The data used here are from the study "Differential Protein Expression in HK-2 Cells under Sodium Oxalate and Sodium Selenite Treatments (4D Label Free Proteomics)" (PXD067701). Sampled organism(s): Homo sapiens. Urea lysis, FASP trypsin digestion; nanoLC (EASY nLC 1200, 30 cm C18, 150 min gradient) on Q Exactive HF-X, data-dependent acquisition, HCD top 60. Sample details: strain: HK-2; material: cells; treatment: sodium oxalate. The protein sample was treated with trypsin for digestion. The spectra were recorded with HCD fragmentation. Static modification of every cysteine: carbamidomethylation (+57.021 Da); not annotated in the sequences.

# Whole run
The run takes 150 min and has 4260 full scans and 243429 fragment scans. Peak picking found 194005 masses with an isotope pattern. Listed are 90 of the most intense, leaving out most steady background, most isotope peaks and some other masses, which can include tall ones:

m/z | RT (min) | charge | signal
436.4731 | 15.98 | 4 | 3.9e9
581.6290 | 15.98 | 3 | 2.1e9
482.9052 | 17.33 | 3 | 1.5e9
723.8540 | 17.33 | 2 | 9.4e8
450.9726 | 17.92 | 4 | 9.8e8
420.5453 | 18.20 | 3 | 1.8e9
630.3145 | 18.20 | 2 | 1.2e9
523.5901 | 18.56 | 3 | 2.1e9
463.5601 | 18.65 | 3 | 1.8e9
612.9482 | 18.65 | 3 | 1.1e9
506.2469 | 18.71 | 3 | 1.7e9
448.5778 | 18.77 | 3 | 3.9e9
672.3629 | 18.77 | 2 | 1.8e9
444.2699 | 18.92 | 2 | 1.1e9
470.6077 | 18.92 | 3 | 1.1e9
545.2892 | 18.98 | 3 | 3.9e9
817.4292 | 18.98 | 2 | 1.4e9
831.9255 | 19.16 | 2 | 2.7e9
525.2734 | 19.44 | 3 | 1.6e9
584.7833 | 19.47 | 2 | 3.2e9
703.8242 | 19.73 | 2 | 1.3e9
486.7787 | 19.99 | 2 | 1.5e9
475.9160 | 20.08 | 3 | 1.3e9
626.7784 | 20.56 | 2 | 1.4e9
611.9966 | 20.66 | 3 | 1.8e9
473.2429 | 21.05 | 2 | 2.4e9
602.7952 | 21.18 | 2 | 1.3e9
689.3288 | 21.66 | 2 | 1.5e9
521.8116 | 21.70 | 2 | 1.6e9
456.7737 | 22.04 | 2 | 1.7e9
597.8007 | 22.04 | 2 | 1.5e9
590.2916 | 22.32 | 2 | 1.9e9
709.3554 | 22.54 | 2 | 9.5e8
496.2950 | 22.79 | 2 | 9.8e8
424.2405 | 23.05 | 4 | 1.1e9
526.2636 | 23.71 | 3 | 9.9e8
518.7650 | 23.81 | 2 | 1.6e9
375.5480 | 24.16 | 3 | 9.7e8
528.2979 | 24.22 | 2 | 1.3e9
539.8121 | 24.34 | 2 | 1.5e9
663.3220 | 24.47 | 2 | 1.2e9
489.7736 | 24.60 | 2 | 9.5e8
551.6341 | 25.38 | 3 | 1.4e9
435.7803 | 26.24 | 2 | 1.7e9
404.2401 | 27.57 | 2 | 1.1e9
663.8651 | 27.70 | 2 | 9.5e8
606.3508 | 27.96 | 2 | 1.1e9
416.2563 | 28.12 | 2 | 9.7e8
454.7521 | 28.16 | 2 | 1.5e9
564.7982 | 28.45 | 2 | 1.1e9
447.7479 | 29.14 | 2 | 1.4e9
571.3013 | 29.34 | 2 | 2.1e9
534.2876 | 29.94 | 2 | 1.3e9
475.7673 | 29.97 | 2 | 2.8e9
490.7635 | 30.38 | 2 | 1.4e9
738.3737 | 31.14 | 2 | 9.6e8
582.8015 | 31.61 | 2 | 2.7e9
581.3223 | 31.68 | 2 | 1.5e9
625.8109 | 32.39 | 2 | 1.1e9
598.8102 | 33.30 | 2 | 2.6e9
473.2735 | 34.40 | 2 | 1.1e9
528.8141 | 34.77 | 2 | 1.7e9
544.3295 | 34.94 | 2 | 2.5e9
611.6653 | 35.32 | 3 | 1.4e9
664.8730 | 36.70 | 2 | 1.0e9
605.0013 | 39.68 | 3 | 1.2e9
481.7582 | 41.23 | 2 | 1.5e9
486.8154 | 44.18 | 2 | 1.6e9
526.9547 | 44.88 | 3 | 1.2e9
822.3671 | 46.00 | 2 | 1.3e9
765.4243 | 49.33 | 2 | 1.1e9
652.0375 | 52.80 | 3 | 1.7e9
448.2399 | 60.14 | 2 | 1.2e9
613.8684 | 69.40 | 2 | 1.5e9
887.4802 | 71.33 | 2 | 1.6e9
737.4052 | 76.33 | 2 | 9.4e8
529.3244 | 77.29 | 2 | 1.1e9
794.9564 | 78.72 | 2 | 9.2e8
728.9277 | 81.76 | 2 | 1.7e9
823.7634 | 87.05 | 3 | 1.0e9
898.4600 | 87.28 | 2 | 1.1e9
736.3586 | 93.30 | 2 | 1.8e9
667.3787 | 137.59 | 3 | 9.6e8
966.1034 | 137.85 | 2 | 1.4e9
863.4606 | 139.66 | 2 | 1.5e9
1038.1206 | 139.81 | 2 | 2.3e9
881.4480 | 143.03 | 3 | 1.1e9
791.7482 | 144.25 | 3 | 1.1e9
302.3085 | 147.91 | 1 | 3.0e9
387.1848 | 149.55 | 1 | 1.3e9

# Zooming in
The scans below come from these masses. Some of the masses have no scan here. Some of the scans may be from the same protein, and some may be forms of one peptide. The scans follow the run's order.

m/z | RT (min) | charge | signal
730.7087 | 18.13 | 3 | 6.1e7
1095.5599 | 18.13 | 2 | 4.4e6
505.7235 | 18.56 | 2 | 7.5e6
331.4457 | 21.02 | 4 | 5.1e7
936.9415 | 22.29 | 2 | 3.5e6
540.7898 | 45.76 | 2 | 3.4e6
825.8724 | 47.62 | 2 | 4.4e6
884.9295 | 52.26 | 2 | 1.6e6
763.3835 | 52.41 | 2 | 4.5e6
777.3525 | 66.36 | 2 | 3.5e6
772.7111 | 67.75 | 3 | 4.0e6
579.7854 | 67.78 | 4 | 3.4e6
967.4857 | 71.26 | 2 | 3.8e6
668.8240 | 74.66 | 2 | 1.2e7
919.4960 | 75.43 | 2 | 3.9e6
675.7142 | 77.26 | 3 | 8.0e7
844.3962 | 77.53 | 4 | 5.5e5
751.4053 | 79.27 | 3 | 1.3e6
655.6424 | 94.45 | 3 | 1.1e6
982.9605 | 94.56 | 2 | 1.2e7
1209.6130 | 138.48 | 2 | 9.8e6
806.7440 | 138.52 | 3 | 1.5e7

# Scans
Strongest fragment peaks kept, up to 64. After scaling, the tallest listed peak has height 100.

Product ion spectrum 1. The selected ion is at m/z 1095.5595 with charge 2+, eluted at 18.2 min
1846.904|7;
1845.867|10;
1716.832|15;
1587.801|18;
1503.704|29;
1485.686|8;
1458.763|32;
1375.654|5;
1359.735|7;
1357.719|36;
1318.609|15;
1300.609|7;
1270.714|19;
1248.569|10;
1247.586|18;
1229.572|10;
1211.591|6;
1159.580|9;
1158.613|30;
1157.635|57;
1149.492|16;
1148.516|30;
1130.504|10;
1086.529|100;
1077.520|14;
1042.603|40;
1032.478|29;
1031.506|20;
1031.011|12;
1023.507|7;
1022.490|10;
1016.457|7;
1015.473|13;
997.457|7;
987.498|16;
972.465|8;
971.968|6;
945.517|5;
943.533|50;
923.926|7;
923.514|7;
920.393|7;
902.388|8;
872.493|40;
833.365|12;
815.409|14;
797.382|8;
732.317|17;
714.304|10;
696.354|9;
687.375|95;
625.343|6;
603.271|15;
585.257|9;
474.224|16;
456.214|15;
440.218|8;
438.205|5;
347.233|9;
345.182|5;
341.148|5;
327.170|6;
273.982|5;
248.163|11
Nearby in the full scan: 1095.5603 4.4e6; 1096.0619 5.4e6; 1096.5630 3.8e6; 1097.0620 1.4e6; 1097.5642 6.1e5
Likeliest peptide: ESKEEETSIDVAGKPNEVTK
ID confidence: confident, 99%
Also possible: nothing close
Protein: Monocarboxylate transporter 1 (SLC16A1, P53985)
Peak labels: 248.163 (y2 +TK) | 347.233 (y3 +V) | 687.375 (y6 +PNE) | 872.493 (y8 +GK) | 943.533 (y9 +A) | 1042.603 (y10 +V) | 1157.635 (y11 +D) | 1270.714 (y12 +I) | 1357.719 (y13 +S) | 1458.763 (y14 +T) | 1587.801 (y15 +E) | 1716.832 (y16 +E) | 987.498 (y18^2 +KE) | 1031.011 (y19^2 +S) | 345.182 (b3 +ESK) | 474.224 (b4 +E) | 603.271 (b5 +E) | 732.317 (b6 +E) | 833.365 (b7 +T) | 920.393 (b8 +S) | 1148.516 (b10 +ID) | 1247.586 (b11 +V) | 1318.609 (b12 +A) | 1375.654 (b13 +G) | 1503.704 (b14 +K) | 971.968 (b18^2) | 1022.490 (b19^2 +T) | 327.170 (b3-H2O) | 456.214 (b4-H2O) | 585.257 (b5-H2O) | 714.304 (b6-H2O) | 902.388 (b8-H2O) | 1015.473 (b9-H2O) | 1016.457 (b9-NH3) | 1130.504 (b10-H2O) | 1229.572 (b11-H2O) | 1300.609 (b12-H2O) | 1485.686 (b14-H2O) | 1086.529 (prec-H2O^2) | 341.148 (internal PNE) | 440.218 (internal PNEV) | 972.465 (b18^2+i) | 1031.506 (y19^2+i)

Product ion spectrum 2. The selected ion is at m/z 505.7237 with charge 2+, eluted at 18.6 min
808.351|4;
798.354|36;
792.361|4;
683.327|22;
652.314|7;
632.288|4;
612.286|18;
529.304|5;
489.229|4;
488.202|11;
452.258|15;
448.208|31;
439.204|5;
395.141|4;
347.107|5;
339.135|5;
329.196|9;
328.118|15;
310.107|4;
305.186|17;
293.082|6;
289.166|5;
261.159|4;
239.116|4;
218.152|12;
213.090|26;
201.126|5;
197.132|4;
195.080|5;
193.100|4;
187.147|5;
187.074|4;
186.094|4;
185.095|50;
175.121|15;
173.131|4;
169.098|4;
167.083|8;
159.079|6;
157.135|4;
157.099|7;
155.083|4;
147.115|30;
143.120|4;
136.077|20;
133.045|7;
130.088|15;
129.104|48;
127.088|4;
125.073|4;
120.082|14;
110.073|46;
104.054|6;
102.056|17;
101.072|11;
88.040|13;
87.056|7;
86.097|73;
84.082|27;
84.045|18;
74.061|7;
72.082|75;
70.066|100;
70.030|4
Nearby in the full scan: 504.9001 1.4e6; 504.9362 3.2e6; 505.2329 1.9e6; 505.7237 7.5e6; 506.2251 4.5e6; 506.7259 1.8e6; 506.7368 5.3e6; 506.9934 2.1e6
Likeliest peptide: DPDACFSAK
ID confidence: confident, 99%
Also possible: nothing close
Protein: Non-selective voltage-gated ion channel VDAC1 (VDAC1, P21796)
Peak labels: 147.115 (y1 +K) | 218.152 (y2 +A) | 305.186 (y3 +S) | 452.258 (y4 +F) | 612.286 (y5 +C) | 683.327 (y6 +A) | 798.354 (y7 +D) | 448.208 (y8^2 +P) | 213.090 (b2 +DP) | 328.118 (b3 +D) | 129.104 (y1-H2O) | 130.088 (y1-NH3) | 201.126 (y2-NH3) | 439.204 (y8-H2O^2) | 195.080 (b2-H2O) | 310.107 (b3-H2O) | 88.040 (a1) | 185.095 (a2) | 159.079 (internal SA) | 187.074 (internal DA) | 347.107 (internal DAC) | 395.141 (internal CFS) | 70.066 (imm P) | 84.082 (imm K-NH3) | 120.082 (imm F) | 133.045 (imm C(cam))

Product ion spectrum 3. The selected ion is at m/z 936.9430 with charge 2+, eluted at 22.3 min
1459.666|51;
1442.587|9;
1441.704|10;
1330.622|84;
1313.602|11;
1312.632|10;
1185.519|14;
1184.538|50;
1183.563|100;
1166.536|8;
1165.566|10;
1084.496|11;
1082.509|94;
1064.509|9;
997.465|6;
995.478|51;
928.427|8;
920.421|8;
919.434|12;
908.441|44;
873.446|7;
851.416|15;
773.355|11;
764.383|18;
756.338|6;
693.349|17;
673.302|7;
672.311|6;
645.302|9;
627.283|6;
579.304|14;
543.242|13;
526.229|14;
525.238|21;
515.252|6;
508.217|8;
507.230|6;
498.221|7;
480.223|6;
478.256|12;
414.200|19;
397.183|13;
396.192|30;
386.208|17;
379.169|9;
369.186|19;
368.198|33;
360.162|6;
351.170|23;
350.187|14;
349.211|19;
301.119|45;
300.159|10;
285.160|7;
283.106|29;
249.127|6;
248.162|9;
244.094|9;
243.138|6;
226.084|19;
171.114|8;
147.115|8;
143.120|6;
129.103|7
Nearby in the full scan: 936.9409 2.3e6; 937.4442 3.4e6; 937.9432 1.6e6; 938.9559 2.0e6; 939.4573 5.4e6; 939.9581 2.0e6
Likeliest peptide: ENGLEFTSSGSANTETTK
ID confidence: confident, 99%
Also possible: nothing close
Protein: Non-selective voltage-gated ion channel VDAC1 (VDAC1, P21796)
Peak labels: 147.115 (y1 +K) | 248.162 (y2 +T) | 349.211 (y3 +T) | 478.256 (y4 +E) | 579.304 (y5 +T) | 693.349 (y6 +N) | 764.383 (y7 +A) | 851.416 (y8 +S) | 908.441 (y9 +G) | 995.478 (y10 +S) | 1082.509 (y11 +S) | 1183.563 (y12 +T) | 1330.622 (y13 +F) | 1459.666 (y14 +E) | 244.094 (b2 +EN) | 301.119 (b3 +G) | 414.200 (b4 +L) | 543.242 (b5 +E) | 129.103 (y1-H2O) | 1064.509 (y11-H2O) | 1166.536 (y12-NH3) | 1312.632 (y13-H2O) | 1313.602 (y13-NH3) | 226.084 (b2-H2O) | 283.106 (b3-H2O) | 396.192 (b4-H2O) | 525.238 (b5-H2O) | 672.311 (b6-H2O) | 773.355 (b7-H2O) | 386.208 (a4) | 515.252 (a5) | 928.427 (prec-NH3^2) | 143.120 (internal GL-CO) | 171.114 (internal GL) | 243.138 (internal LE) | 249.127 (internal FT) | 285.160 (internal NGL) | 300.159 (internal GLE)

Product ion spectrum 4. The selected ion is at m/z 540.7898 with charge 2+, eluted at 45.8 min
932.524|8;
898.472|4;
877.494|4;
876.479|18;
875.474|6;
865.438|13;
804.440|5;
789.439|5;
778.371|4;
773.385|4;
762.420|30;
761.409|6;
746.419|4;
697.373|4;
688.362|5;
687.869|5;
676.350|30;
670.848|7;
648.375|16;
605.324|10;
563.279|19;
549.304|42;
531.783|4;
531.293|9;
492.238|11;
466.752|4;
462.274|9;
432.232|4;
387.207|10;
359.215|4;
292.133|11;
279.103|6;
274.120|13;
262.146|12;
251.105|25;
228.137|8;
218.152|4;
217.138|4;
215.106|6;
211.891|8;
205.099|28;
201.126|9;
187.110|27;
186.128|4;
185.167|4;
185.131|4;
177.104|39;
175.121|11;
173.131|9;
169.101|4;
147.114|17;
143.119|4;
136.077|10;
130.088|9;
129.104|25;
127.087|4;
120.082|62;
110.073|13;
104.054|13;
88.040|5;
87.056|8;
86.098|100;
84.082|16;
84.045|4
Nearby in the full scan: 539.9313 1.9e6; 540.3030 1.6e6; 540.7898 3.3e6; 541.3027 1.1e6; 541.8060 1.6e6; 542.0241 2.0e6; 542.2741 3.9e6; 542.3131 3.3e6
Likeliest peptide: GFSLLATEDK
ID confidence: fairly confident, 90%
Also possible: nothing close
Protein: Poly [ADP-ribose] polymerase 1 (PARP1, P09874)
Peak labels: 147.114 (y1 +K) | 262.146 (y2 +D) | 492.238 (y4 +TE) | 563.279 (y5 +A) | 676.350 (y6 +L) | 789.439 (y7 +L) | 876.479 (y8 +S) | 205.099 (b2 +GF) | 292.133 (b3 +S) | 129.104 (y1-H2O) | 130.088 (y1-NH3) | 274.120 (b3-H2O) | 387.207 (b4-H2O) | 177.104 (a2) | 531.783 (prec-H2O^2) | 173.131 (internal SL-CO) | 185.131 (internal LA) | 201.126 (internal SL) | 84.045 (imm E-H2O) | 84.082 (imm K-NH3) | 86.098 (imm L/I) | 88.040 (imm D) | 120.082 (imm F)

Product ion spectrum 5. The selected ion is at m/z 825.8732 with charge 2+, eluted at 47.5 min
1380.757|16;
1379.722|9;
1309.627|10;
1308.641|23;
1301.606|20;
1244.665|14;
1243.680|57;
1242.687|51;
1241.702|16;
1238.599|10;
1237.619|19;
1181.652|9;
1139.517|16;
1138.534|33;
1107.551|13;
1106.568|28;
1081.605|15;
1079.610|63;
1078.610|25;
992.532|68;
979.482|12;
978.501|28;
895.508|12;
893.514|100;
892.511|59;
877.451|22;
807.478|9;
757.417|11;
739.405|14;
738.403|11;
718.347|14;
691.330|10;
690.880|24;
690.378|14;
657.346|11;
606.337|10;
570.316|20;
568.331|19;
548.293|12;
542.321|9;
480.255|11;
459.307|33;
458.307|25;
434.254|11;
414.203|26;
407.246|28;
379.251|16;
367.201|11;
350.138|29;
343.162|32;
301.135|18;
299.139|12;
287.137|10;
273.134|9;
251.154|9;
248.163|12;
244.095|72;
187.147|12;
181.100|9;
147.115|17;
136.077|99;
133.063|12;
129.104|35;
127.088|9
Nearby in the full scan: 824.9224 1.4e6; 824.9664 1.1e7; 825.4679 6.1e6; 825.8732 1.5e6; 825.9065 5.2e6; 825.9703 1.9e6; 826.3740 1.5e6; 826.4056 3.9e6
Likeliest peptide: DAYYCTGDVTAWTK
ID confidence: fairly confident, 90%
Also possible: nothing close
Protein: Poly [ADP-ribose] polymerase 1 (PARP1, P09874)
Peak labels: 147.115 (y1 +K) | 248.163 (y2 +T) | 606.337 (y5 +TAW) | 877.451 (y8 +GDV) | 978.501 (y9 +T) | 1138.534 (y10 +C) | 1301.606 (y11 +Y) | 350.138 (b3 +DAY) | 129.104 (y1-H2O) | 136.077 (imm Y)

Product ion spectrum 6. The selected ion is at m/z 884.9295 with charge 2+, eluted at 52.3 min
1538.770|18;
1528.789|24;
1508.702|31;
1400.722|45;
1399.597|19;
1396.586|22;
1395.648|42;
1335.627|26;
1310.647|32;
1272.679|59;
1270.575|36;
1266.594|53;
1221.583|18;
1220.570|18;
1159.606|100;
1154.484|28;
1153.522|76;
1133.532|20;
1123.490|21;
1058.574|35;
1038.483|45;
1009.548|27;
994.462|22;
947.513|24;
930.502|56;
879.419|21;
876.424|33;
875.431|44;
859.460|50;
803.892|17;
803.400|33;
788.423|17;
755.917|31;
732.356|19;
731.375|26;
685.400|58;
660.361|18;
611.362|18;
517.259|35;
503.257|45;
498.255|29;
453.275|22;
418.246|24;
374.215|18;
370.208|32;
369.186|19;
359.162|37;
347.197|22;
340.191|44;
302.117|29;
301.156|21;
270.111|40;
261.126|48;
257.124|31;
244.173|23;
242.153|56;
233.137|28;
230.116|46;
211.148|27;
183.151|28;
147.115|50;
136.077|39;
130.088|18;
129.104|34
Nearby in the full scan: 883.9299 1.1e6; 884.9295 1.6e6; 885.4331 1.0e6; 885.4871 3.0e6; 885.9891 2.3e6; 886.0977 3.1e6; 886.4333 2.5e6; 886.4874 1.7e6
Likeliest peptide: YPLEIDYGQDEEAVK
ID confidence: confident, 99%
Also possible: nothing close
Protein: Poly [ADP-ribose] polymerase 1 (PARP1, P09874)
Peak labels: 147.115 (y1 +K) | 875.431 (y8) | 1038.483 (y9 +Y) | 1153.522 (y10 +D) | 1266.594 (y11 +I) | 1395.648 (y12 +E) | 1508.702 (y13 +L) | 803.400 (y14^2 +P) | 261.126 (b2 +YP) | 374.215 (b3 +L) | 503.257 (b4 +E) | 731.375 (b6 +ID) | 129.104 (y1-H2O) | 130.088 (y1-NH3) | 876.424 (b7-H2O) | 340.191 (internal PLE) | 453.275 (internal PLEI) | 136.077 (imm Y)

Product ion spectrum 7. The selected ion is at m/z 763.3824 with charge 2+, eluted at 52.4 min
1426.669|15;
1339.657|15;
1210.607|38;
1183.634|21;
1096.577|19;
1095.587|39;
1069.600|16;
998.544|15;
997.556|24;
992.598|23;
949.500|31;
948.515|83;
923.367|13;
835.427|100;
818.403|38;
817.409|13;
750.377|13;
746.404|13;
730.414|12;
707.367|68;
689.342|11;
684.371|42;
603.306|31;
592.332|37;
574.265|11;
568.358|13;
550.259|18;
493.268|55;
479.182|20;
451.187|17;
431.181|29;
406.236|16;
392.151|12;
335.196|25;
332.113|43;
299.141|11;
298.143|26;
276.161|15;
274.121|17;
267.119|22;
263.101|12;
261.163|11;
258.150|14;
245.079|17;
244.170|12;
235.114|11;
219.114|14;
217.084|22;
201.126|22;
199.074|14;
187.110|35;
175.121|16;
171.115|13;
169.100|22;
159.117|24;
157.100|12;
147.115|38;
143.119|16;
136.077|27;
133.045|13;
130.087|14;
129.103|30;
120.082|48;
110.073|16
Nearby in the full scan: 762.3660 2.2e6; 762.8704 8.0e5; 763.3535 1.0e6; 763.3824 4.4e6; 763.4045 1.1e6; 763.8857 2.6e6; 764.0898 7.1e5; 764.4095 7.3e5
Likeliest peptide: VSEDFLQDVSASTK
ID confidence: confident, 99%
Also possible: nothing close
Protein: Poly [ADP-ribose] polymerase 1 (PARP1, P09874)
Peak labels: 147.115 (y1 +K) | 335.196 (y3 +ST) | 406.236 (y4 +A) | 493.268 (y5 +S) | 592.332 (y6 +V) | 707.367 (y7 +D) | 835.427 (y8 +Q) | 948.515 (y9 +L) | 1095.587 (y10 +F) | 1210.607 (y11 +D) | 1339.657 (y12 +E) | 1426.669 (y13 +S) | 187.110 (b2 +VS) | 431.181 (b4 +ED) | 129.103 (y1-H2O) | 130.087 (y1-NH3) | 817.409 (y8-H2O) | 818.403 (y8-NH3) | 169.100 (b2-H2O) | 298.143 (b3-H2O) | 159.117 (a2) | 199.074 (internal SE-H2O) | 217.084 (internal SE) | 245.079 (internal ED) | 258.150 (internal VSA) | 261.163 (internal FL) | 332.113 (internal SED) | 392.151 (internal EDF) | 479.182 (internal SEDF) | 120.082 (imm F)

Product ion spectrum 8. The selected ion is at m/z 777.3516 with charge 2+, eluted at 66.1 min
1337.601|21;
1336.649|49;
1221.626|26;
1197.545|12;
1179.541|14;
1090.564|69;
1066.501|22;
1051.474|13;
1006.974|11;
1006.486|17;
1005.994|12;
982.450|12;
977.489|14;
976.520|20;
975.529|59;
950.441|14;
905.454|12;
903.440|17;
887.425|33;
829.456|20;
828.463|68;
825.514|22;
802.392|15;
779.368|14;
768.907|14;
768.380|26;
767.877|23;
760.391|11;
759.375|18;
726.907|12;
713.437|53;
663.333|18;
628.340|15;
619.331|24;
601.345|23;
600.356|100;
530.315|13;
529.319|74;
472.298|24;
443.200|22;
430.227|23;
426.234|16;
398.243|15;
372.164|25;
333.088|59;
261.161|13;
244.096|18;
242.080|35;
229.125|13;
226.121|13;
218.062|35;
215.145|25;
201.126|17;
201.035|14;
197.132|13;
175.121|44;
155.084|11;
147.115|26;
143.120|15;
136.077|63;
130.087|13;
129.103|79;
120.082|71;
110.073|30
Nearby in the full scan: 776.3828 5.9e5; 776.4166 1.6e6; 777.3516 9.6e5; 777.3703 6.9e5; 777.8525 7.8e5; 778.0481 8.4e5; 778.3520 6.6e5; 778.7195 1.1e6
Likeliest peptide: GCDMDFDIAGPSIR
ID confidence: confident, 99%
Also possible: nothing close
Protein: Non-selective voltage-gated ion channel VDAC1 (VDAC1, P21796)
Peak labels: 175.121 (y1 +R) | 472.298 (y4 +PSI) | 529.319 (y5 +G) | 600.356 (y6 +A) | 713.437 (y7 +I) | 828.463 (y8 +D) | 975.529 (y9 +F) | 1090.564 (y10 +D) | 1221.626 (y11 +M) | 1336.649 (y12 +D) | 218.062 (b2 +GC) | 333.088 (b3 +D) | 226.121 (internal AGP) | 120.082 (imm F)

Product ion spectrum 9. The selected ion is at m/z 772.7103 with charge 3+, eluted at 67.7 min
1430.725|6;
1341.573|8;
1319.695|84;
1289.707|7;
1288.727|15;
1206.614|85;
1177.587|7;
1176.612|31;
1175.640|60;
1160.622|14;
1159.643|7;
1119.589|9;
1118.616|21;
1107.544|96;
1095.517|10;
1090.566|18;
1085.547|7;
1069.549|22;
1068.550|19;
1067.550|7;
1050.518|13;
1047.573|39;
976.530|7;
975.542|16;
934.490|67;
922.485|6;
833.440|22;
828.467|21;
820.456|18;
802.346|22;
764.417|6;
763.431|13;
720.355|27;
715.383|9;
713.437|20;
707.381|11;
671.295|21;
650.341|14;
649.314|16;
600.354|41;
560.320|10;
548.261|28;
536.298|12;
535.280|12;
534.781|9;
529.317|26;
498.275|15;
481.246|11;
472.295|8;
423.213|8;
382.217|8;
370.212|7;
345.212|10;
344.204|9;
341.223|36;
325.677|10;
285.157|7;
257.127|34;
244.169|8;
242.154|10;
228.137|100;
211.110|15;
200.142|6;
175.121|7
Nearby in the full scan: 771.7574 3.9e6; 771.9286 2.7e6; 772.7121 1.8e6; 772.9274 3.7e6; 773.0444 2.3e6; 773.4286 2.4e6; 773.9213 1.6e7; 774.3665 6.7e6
Against scan 8, the neutral mass is about 762.42 Da heavier. Shared peaks include scan 8's y1, y4, y5, y6, y7, y8, y9 and y10. Moved by the same mass: scan 8's b3 to 1095.517 (b9 here).
Likeliest peptide: REHINLGCDMDFDIAGPSIR
ID confidence: confident, 99%
Also possible: nothing close
Protein: Non-selective voltage-gated ion channel VDAC1 (VDAC1, P21796)
Peak labels: 175.121 (y1 +R) | 472.295 (y4 +PSI) | 529.317 (y5 +G) | 600.354 (y6 +A) | 713.437 (y7 +I) | 828.467 (y8 +D) | 975.542 (y9 +F) | 1090.566 (y10 +D) | 423.213 (b3 +REH) | 536.298 (b4 +I) | 650.341 (b5 +N) | 325.677 (b5^2) | 763.431 (b6 +L) | 382.217 (b6^2) | 820.456 (b7 +G) | 1095.517 (b9 +CD) | 548.261 (b9^2) | 1341.573 (b11 +MD) | 671.295 (b11^2) | 802.346 (b13^2 +FD) | 228.137 (y4-NH3^2) | 242.154 (internal IAG) | 285.157 (internal NLG) | 341.223 (internal INL)

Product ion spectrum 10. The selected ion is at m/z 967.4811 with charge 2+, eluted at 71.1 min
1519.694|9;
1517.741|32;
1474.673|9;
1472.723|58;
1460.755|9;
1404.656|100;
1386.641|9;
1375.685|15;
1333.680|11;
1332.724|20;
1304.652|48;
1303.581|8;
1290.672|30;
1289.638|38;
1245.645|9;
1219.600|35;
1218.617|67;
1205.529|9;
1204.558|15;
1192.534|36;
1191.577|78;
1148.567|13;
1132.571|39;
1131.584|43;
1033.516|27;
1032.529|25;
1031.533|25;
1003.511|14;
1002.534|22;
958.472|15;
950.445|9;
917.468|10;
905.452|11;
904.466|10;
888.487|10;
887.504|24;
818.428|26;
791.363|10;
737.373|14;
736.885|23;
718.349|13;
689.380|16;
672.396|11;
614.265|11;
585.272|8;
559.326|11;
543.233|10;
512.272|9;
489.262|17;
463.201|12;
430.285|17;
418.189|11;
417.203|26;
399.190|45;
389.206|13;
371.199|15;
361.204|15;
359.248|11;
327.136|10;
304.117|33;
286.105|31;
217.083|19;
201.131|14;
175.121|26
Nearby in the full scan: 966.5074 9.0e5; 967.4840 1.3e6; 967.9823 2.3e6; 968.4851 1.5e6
Likeliest peptide: SESLIDASEDSQLEAAIR
ID confidence: confident, 99%
Also possible: nothing close
Protein: UBX domain-containing protein 7 (UBXN7, O94888)
Peak labels: 175.121 (y1 +R) | 359.248 (y3 +AI) | 430.285 (y4 +A) | 559.326 (y5 +E) | 672.396 (y6 +L) | 887.504 (y8 +SQ) | 1002.534 (y9 +D) | 1131.584 (y10 +E) | 1218.617 (y11 +S) | 1289.638 (y12 +A) | 1404.656 (y13 +D) | 1517.741 (y14 +I) | 217.083 (b2 +SE) | 304.117 (b3 +S) | 417.203 (b4 +L) | 1386.641 (y13-H2O) | 286.105 (b3-H2O) | 399.190 (b4-H2O) | 512.272 (b5-H2O) | 389.206 (a4) | 958.472 (prec-H2O^2) | 371.199 (internal QLE)

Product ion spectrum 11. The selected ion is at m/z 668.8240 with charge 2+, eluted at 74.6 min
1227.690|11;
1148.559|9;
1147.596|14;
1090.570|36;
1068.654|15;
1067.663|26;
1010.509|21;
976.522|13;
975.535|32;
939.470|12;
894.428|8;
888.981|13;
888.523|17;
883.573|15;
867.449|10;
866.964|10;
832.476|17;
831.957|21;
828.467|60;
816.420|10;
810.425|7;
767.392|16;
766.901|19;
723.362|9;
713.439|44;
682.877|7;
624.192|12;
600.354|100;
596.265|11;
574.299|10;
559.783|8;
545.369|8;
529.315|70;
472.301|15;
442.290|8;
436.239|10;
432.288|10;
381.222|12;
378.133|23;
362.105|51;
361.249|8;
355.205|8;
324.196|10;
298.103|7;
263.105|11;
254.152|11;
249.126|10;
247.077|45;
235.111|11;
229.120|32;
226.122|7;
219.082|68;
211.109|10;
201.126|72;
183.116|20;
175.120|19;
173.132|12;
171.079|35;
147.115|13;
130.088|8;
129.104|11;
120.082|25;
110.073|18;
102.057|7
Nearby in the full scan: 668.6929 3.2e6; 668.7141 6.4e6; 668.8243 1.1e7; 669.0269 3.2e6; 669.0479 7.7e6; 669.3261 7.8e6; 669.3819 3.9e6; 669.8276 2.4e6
Compared with scan 8, this peptide measures about 217.06 Da lighter. The peaks in common include scan 8's y1, y5, y6, y7, y8, y9 and y10.
Likeliest peptide: DMDFDIAGPSIR
ID confidence: confident, 99%
Also possible: nothing close
Protein: Non-selective voltage-gated ion channel VDAC1 (VDAC1, P21796)
Peak labels: 175.120 (y1 +R) | 529.315 (y5) | 600.354 (y6 +A) | 713.439 (y7 +I) | 828.467 (y8 +D) | 975.535 (y9 +F) | 1090.570 (y10 +D) | 247.077 (b2 +DM) | 362.105 (b3 +D) | 219.082 (a2) | 173.132 (internal SI-CO) | 183.116 (internal SI-H2O) | 201.126 (internal SI) | 226.122 (internal AGP) | 229.120 (internal DI) | 235.111 (internal DF-CO) | 263.105 (internal DF) | 378.133 (internal DFD) | 120.082 (imm F)

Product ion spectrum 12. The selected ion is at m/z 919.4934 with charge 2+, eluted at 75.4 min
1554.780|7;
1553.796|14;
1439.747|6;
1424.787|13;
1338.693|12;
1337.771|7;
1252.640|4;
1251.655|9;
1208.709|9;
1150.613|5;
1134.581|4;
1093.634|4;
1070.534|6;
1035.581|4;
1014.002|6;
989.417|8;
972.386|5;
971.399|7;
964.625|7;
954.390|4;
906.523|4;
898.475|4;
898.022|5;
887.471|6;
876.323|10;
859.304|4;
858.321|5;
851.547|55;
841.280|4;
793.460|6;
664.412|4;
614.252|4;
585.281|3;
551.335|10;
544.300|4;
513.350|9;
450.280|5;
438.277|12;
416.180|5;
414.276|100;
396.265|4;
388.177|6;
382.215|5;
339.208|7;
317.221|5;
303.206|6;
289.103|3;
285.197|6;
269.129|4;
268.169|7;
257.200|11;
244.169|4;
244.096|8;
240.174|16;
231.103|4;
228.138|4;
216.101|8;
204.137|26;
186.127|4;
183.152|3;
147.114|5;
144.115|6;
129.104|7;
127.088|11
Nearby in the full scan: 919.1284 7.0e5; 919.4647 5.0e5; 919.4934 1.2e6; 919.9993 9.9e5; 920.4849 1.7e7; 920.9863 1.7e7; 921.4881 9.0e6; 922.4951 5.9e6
Likeliest peptide: GLIQ(+0.98)QFTTITGASESVGK
ID confidence: doubtful, 30%
Also possible: GLIQQ(+0.98)FTTITGASESVGK [doubtful, 20%]
Positional isomers that this scan does not fully resolve.
Protein: UBX domain-containing protein 7 (UBXN7, O94888), if the peptide is right
Peak labels, assuming the first: 147.114 (y1 +K) | 204.137 (y2 +G) | 303.206 (y3 +V) | 1150.613 (y12) | 1554.780 (y15 +Q(+0.98)QF) | 129.104 (y1-H2O) | 186.127 (y2-H2O) | 285.197 (y3-H2O)

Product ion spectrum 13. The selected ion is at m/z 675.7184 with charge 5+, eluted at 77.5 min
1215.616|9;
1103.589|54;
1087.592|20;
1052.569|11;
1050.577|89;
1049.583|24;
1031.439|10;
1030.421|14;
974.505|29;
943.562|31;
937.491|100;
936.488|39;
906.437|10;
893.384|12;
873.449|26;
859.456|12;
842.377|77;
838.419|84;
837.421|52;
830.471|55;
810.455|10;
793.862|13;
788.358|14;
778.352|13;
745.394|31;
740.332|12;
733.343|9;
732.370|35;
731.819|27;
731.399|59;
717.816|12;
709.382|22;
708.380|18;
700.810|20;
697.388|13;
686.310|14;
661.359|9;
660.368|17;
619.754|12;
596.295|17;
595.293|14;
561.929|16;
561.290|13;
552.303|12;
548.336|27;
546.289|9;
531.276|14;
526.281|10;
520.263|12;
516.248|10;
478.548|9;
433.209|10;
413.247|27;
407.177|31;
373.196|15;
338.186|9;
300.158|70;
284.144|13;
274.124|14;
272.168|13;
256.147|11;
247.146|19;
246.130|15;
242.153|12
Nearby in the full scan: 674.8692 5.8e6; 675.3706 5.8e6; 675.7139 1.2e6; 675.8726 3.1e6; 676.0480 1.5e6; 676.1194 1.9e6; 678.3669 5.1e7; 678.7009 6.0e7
Likeliest peptide: QLPCNHLFHDGCIVPWLEQHDSCPVCR
ID confidence: tentative, 60%
Also possible: nothing close
Protein: E3 ubiquitin-protein ligase RNF126 (RNF126, Q9BV68), if the peptide is right
Peak labels: 531.276 (y4) | 778.352 (y6 +SC) | 1030.421 (y8 +HD) | 700.810 (y11^2 +LEQ) | 793.862 (y12^2 +W) | 842.377 (y13^2 +P) | 561.929 (y13^3) | 242.153 (b2 +QL) | 740.332 (b12^2) | 731.819 (b12-NH3^2) | 788.358 (b13-NH3^2)
Probable co-eluting peptide: IIGAVDQIQLTQAQLEER (3+), giving 433.209 (y3) | 546.289 (y4) | 697.388 (b7) | 745.394 (y6) | 873.449 (y7)

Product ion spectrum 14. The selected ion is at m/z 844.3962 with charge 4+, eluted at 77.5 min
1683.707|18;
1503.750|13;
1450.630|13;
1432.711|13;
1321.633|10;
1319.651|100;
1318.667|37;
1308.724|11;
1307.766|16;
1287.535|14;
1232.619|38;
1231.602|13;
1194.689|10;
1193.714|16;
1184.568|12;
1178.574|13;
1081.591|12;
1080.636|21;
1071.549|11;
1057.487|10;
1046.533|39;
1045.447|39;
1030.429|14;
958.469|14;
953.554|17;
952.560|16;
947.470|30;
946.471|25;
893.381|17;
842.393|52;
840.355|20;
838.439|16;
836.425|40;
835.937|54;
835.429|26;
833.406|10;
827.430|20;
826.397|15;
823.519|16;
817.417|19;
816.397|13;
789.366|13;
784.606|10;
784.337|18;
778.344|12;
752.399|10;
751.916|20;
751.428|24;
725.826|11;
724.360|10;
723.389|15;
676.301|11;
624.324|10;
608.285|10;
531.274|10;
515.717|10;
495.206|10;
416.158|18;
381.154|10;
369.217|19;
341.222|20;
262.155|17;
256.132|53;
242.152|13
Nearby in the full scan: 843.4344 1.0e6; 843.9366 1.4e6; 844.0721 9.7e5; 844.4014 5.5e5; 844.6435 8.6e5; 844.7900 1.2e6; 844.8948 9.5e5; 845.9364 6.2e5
Likeliest peptide: QLPCNHLFHDGCIVPWLEQHDSCPVCR
ID confidence: tentative, 60%
Also possible: nothing close
Protein: E3 ubiquitin-protein ligase RNF126 (RNF126, Q9BV68), if the peptide is right
Peak labels: 531.274 (y4) | 778.344 (y6 +SC) | 893.381 (y7 +D) | 1030.429 (y8 +H) | 515.717 (y8^2) | 1287.535 (y10 +EQ) | 842.393 (y13^2 +PWL) | 242.152 (b2 +QL) | 381.154 (y6-NH3^2)

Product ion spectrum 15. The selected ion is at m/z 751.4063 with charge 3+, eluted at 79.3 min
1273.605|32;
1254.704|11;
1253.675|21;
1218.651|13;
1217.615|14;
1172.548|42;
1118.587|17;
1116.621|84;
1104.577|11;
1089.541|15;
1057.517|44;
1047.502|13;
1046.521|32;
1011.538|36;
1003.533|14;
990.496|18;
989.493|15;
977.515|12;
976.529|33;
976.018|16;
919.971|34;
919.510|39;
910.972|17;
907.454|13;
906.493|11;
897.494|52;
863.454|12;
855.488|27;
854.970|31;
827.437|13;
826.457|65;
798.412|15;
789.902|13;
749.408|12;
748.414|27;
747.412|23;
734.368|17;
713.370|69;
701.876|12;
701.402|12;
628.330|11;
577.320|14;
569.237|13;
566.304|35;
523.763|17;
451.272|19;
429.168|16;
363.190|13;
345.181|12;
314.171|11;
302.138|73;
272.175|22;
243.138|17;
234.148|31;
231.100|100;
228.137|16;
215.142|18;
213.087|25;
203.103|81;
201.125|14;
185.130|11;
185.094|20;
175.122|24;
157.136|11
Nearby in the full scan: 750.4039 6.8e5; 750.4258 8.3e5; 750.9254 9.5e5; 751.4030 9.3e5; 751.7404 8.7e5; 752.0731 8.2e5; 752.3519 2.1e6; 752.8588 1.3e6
Likeliest peptide: TEALELQDVHPELTVTIESK
ID confidence: fairly confident, 90%
Also possible: nothing close
Protein: Zinc finger protein 318 (ZNF318, Q5VUA4)
Peak labels: 234.148 (y2 +SK) | 363.190 (y3 +E) | 577.320 (y5 +TI) | 1116.621 (y10) | 1253.675 (y11 +H) | 798.412 (y14^2 +QDV) | 854.970 (y15^2 +L) | 976.018 (y17^2 +LE) | 1011.538 (y18^2 +A) | 231.100 (b2 +TE) | 302.138 (b3 +A) | 345.181 (y3-H2O) | 789.902 (y14-NH3^2) | 910.972 (y16-NH3^2) | 213.087 (b2-H2O) | 203.103 (a2) | 314.171 (internal EAL)

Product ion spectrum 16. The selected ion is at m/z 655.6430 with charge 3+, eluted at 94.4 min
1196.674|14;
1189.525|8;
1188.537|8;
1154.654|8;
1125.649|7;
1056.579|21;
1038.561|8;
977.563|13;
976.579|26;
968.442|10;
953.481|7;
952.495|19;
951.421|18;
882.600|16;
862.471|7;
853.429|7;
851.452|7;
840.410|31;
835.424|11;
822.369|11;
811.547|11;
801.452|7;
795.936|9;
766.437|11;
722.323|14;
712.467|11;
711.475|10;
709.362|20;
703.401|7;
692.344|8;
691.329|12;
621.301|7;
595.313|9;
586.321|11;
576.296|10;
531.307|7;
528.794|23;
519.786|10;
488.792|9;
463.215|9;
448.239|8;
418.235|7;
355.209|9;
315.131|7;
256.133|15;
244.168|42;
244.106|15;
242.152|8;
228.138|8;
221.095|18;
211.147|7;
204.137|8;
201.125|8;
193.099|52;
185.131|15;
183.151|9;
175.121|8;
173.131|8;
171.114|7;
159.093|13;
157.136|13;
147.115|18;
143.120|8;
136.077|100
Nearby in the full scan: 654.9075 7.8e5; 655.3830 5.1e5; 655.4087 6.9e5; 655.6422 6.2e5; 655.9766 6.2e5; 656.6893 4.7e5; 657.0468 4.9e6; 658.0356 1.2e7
Likeliest peptide: GYEGWLAGYQMNFETAK
ID confidence: fairly confident, 90%
Also possible: nothing close
Protein: Non-selective voltage-gated ion channel VDAC1 (VDAC1, P21796)
Peak labels: 147.115 (y1 +K) | 448.239 (y4 +ETA) | 595.313 (y5 +F) | 709.362 (y6 +N) | 840.410 (y7 +M) | 968.442 (y8 +Q) | 1188.537 (y10 +GY) | 221.095 (b2 +GY) | 201.125 (y2-NH3) | 691.329 (y6-H2O) | 692.344 (y6-NH3) | 822.369 (y7-H2O) | 951.421 (y8-NH3) | 621.301 (y11-H2O^2) | 193.099 (a2) | 242.152 (internal LAG) | 136.077 (imm Y) | 159.093 (imm W)

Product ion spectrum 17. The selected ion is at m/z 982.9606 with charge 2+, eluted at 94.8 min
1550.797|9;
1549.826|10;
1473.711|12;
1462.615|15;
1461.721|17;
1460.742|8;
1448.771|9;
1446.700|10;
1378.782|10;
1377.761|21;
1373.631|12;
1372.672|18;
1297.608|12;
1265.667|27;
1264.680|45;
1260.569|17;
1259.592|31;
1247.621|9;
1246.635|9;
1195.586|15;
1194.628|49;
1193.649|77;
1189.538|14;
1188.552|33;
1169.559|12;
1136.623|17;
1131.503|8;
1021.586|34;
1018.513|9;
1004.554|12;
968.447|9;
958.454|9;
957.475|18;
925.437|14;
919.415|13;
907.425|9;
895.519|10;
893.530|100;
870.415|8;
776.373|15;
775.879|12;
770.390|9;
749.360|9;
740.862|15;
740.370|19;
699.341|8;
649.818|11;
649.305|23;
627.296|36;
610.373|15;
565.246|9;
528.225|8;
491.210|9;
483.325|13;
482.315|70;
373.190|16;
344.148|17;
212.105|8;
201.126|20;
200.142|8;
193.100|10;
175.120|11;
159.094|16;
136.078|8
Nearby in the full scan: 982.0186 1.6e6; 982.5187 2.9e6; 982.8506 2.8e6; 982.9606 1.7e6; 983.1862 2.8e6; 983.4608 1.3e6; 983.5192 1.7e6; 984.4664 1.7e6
Likeliest peptide: GYEGWLAGYQMNFETAK
ID confidence: leaning, 70%
Also possible: nothing close
Protein: Non-selective voltage-gated ion channel VDAC1 (VDAC1, P21796), if the peptide is right
Peak labels: 968.447 (y8) | 1131.503 (y9 +Y) | 1188.552 (y10 +G) | 1259.592 (y11 +A) | 1372.672 (y12 +L) | 200.142 (y2-H2O) | 201.126 (y2-NH3) | 193.100 (a2) | 136.078 (imm Y) | 159.094 (imm W)

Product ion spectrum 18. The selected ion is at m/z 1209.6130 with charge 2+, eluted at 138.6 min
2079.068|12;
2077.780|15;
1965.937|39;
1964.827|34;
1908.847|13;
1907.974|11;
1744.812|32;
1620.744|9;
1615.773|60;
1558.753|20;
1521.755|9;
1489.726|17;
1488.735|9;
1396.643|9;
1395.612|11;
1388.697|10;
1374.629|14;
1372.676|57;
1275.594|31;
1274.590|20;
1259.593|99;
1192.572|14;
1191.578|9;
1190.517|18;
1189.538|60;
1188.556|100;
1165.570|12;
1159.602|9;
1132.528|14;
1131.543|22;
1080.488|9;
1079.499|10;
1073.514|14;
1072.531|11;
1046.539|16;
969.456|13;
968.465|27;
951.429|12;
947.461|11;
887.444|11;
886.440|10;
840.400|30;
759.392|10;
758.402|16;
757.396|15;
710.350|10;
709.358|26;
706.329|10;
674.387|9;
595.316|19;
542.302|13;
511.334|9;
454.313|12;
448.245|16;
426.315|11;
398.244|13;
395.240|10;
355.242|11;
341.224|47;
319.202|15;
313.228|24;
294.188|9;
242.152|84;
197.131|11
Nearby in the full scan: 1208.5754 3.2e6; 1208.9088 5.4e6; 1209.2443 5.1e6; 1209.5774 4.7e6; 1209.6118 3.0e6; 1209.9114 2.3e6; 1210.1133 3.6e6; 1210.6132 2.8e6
Relative to scan 16, the neutral mass is about 453.30 Da heavier. The peaks in common include scan 16's y4, y5, y6, y7 and y10. Moved by the same mass: that scan's b2 to 674.387 (b7 here).
Likeliest peptide: GALVLGYEGWLAGYQMNFETAK
ID confidence: confident, 99%
Also possible: nothing close
Protein: Non-selective voltage-gated ion channel VDAC1 (VDAC1, P21796)
Peak labels: 319.202 (y3 +TAK) | 448.245 (y4 +E) | 595.316 (y5 +F) | 709.358 (y6 +N) | 840.400 (y7 +M) | 968.465 (y8 +Q) | 1131.543 (y9 +Y) | 1188.556 (y10 +G) | 1259.593 (y11 +A) | 1372.676 (y12 +L) | 1558.753 (y13 +W) | 1615.773 (y14 +G) | 1744.812 (y15 +E) | 242.152 (b3 +GAL) | 341.224 (b4 +V) | 454.313 (b5 +L) | 511.334 (b6 +G) | 674.387 (b7 +Y) | 1046.539 (b10 +EGW) | 951.429 (y8-NH3) | 313.228 (a4) | 426.315 (a5)
Probable co-eluting peptide: EALKDEYDDLSDLTAAQQETLSDWESQFTFK (3+), giving 542.302 (y4) | 757.396 (y6) | 886.440 (y7) | 1274.590 (y10)

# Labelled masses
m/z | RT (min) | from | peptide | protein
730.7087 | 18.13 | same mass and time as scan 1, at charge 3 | ESKEEETSIDVAGKPNEVTK | SLC16A1
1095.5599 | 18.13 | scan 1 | ESKEEETSIDVAGKPNEVTK | SLC16A1
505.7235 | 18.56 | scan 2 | DPDACFSAK | VDAC1
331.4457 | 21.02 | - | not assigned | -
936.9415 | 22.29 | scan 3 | ENGLEFTSSGSANTETTK | VDAC1
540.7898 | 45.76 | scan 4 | GFSLLATEDK | PARP1
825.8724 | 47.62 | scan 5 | DAYYCTGDVTAWTK | PARP1
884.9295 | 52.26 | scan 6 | YPLEIDYGQDEEAVK | PARP1
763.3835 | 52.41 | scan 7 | VSEDFLQDVSASTK | PARP1
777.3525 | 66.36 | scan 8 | GCDMDFDIAGPSIR | VDAC1
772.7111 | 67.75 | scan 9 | REHINLGCDMDFDIAGPSIR | VDAC1
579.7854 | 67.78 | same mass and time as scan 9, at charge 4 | REHINLGCDMDFDIAGPSIR | VDAC1
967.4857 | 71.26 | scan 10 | SESLIDASEDSQLEAAIR | UBXN7
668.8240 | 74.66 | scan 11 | DMDFDIAGPSIR | VDAC1
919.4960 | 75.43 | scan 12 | GLIQ(+0.98)QFTTITGASESVGK (only a guess) | UBXN7, if the peptide is right
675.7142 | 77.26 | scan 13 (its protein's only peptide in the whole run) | QLPCNHLFHDGCIVPWLEQHDSCPVCR (uncertain) | RNF126, if the peptide is right (rests on one peptide)
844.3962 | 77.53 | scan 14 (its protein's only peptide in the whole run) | QLPCNHLFHDGCIVPWLEQHDSCPVCR (uncertain) | RNF126, if the peptide is right (rests on one peptide)
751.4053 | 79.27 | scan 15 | TEALELQDVHPELTVTIESK | ZNF318
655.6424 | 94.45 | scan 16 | GYEGWLAGYQMNFETAK | VDAC1
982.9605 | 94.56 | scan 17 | GYEGWLAGYQMNFETAK (uncertain) | VDAC1, if the peptide is right
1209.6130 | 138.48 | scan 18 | GALVLGYEGWLAGYQMNFETAK | VDAC1
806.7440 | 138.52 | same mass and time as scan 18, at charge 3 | GALVLGYEGWLAGYQMNFETAK | VDAC1

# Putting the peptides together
- Scans 2, 3, 8, 9, 11, 16 and 18: 7 peptides of Non-selective voltage-gated ion channel VDAC1 (VDAC1, P21796). These scans cover residues 36-53, 120-161 and 228-236 of its 283 residues. Scan 17 may belong here too.
- Scans 4, 5, 6 and 7: 4 peptides of Poly [ADP-ribose] polymerase 1 (PARP1, P09874). These scans cover residues 183-192, 307-320, 454-467 and 639-653 of its 1014 residues.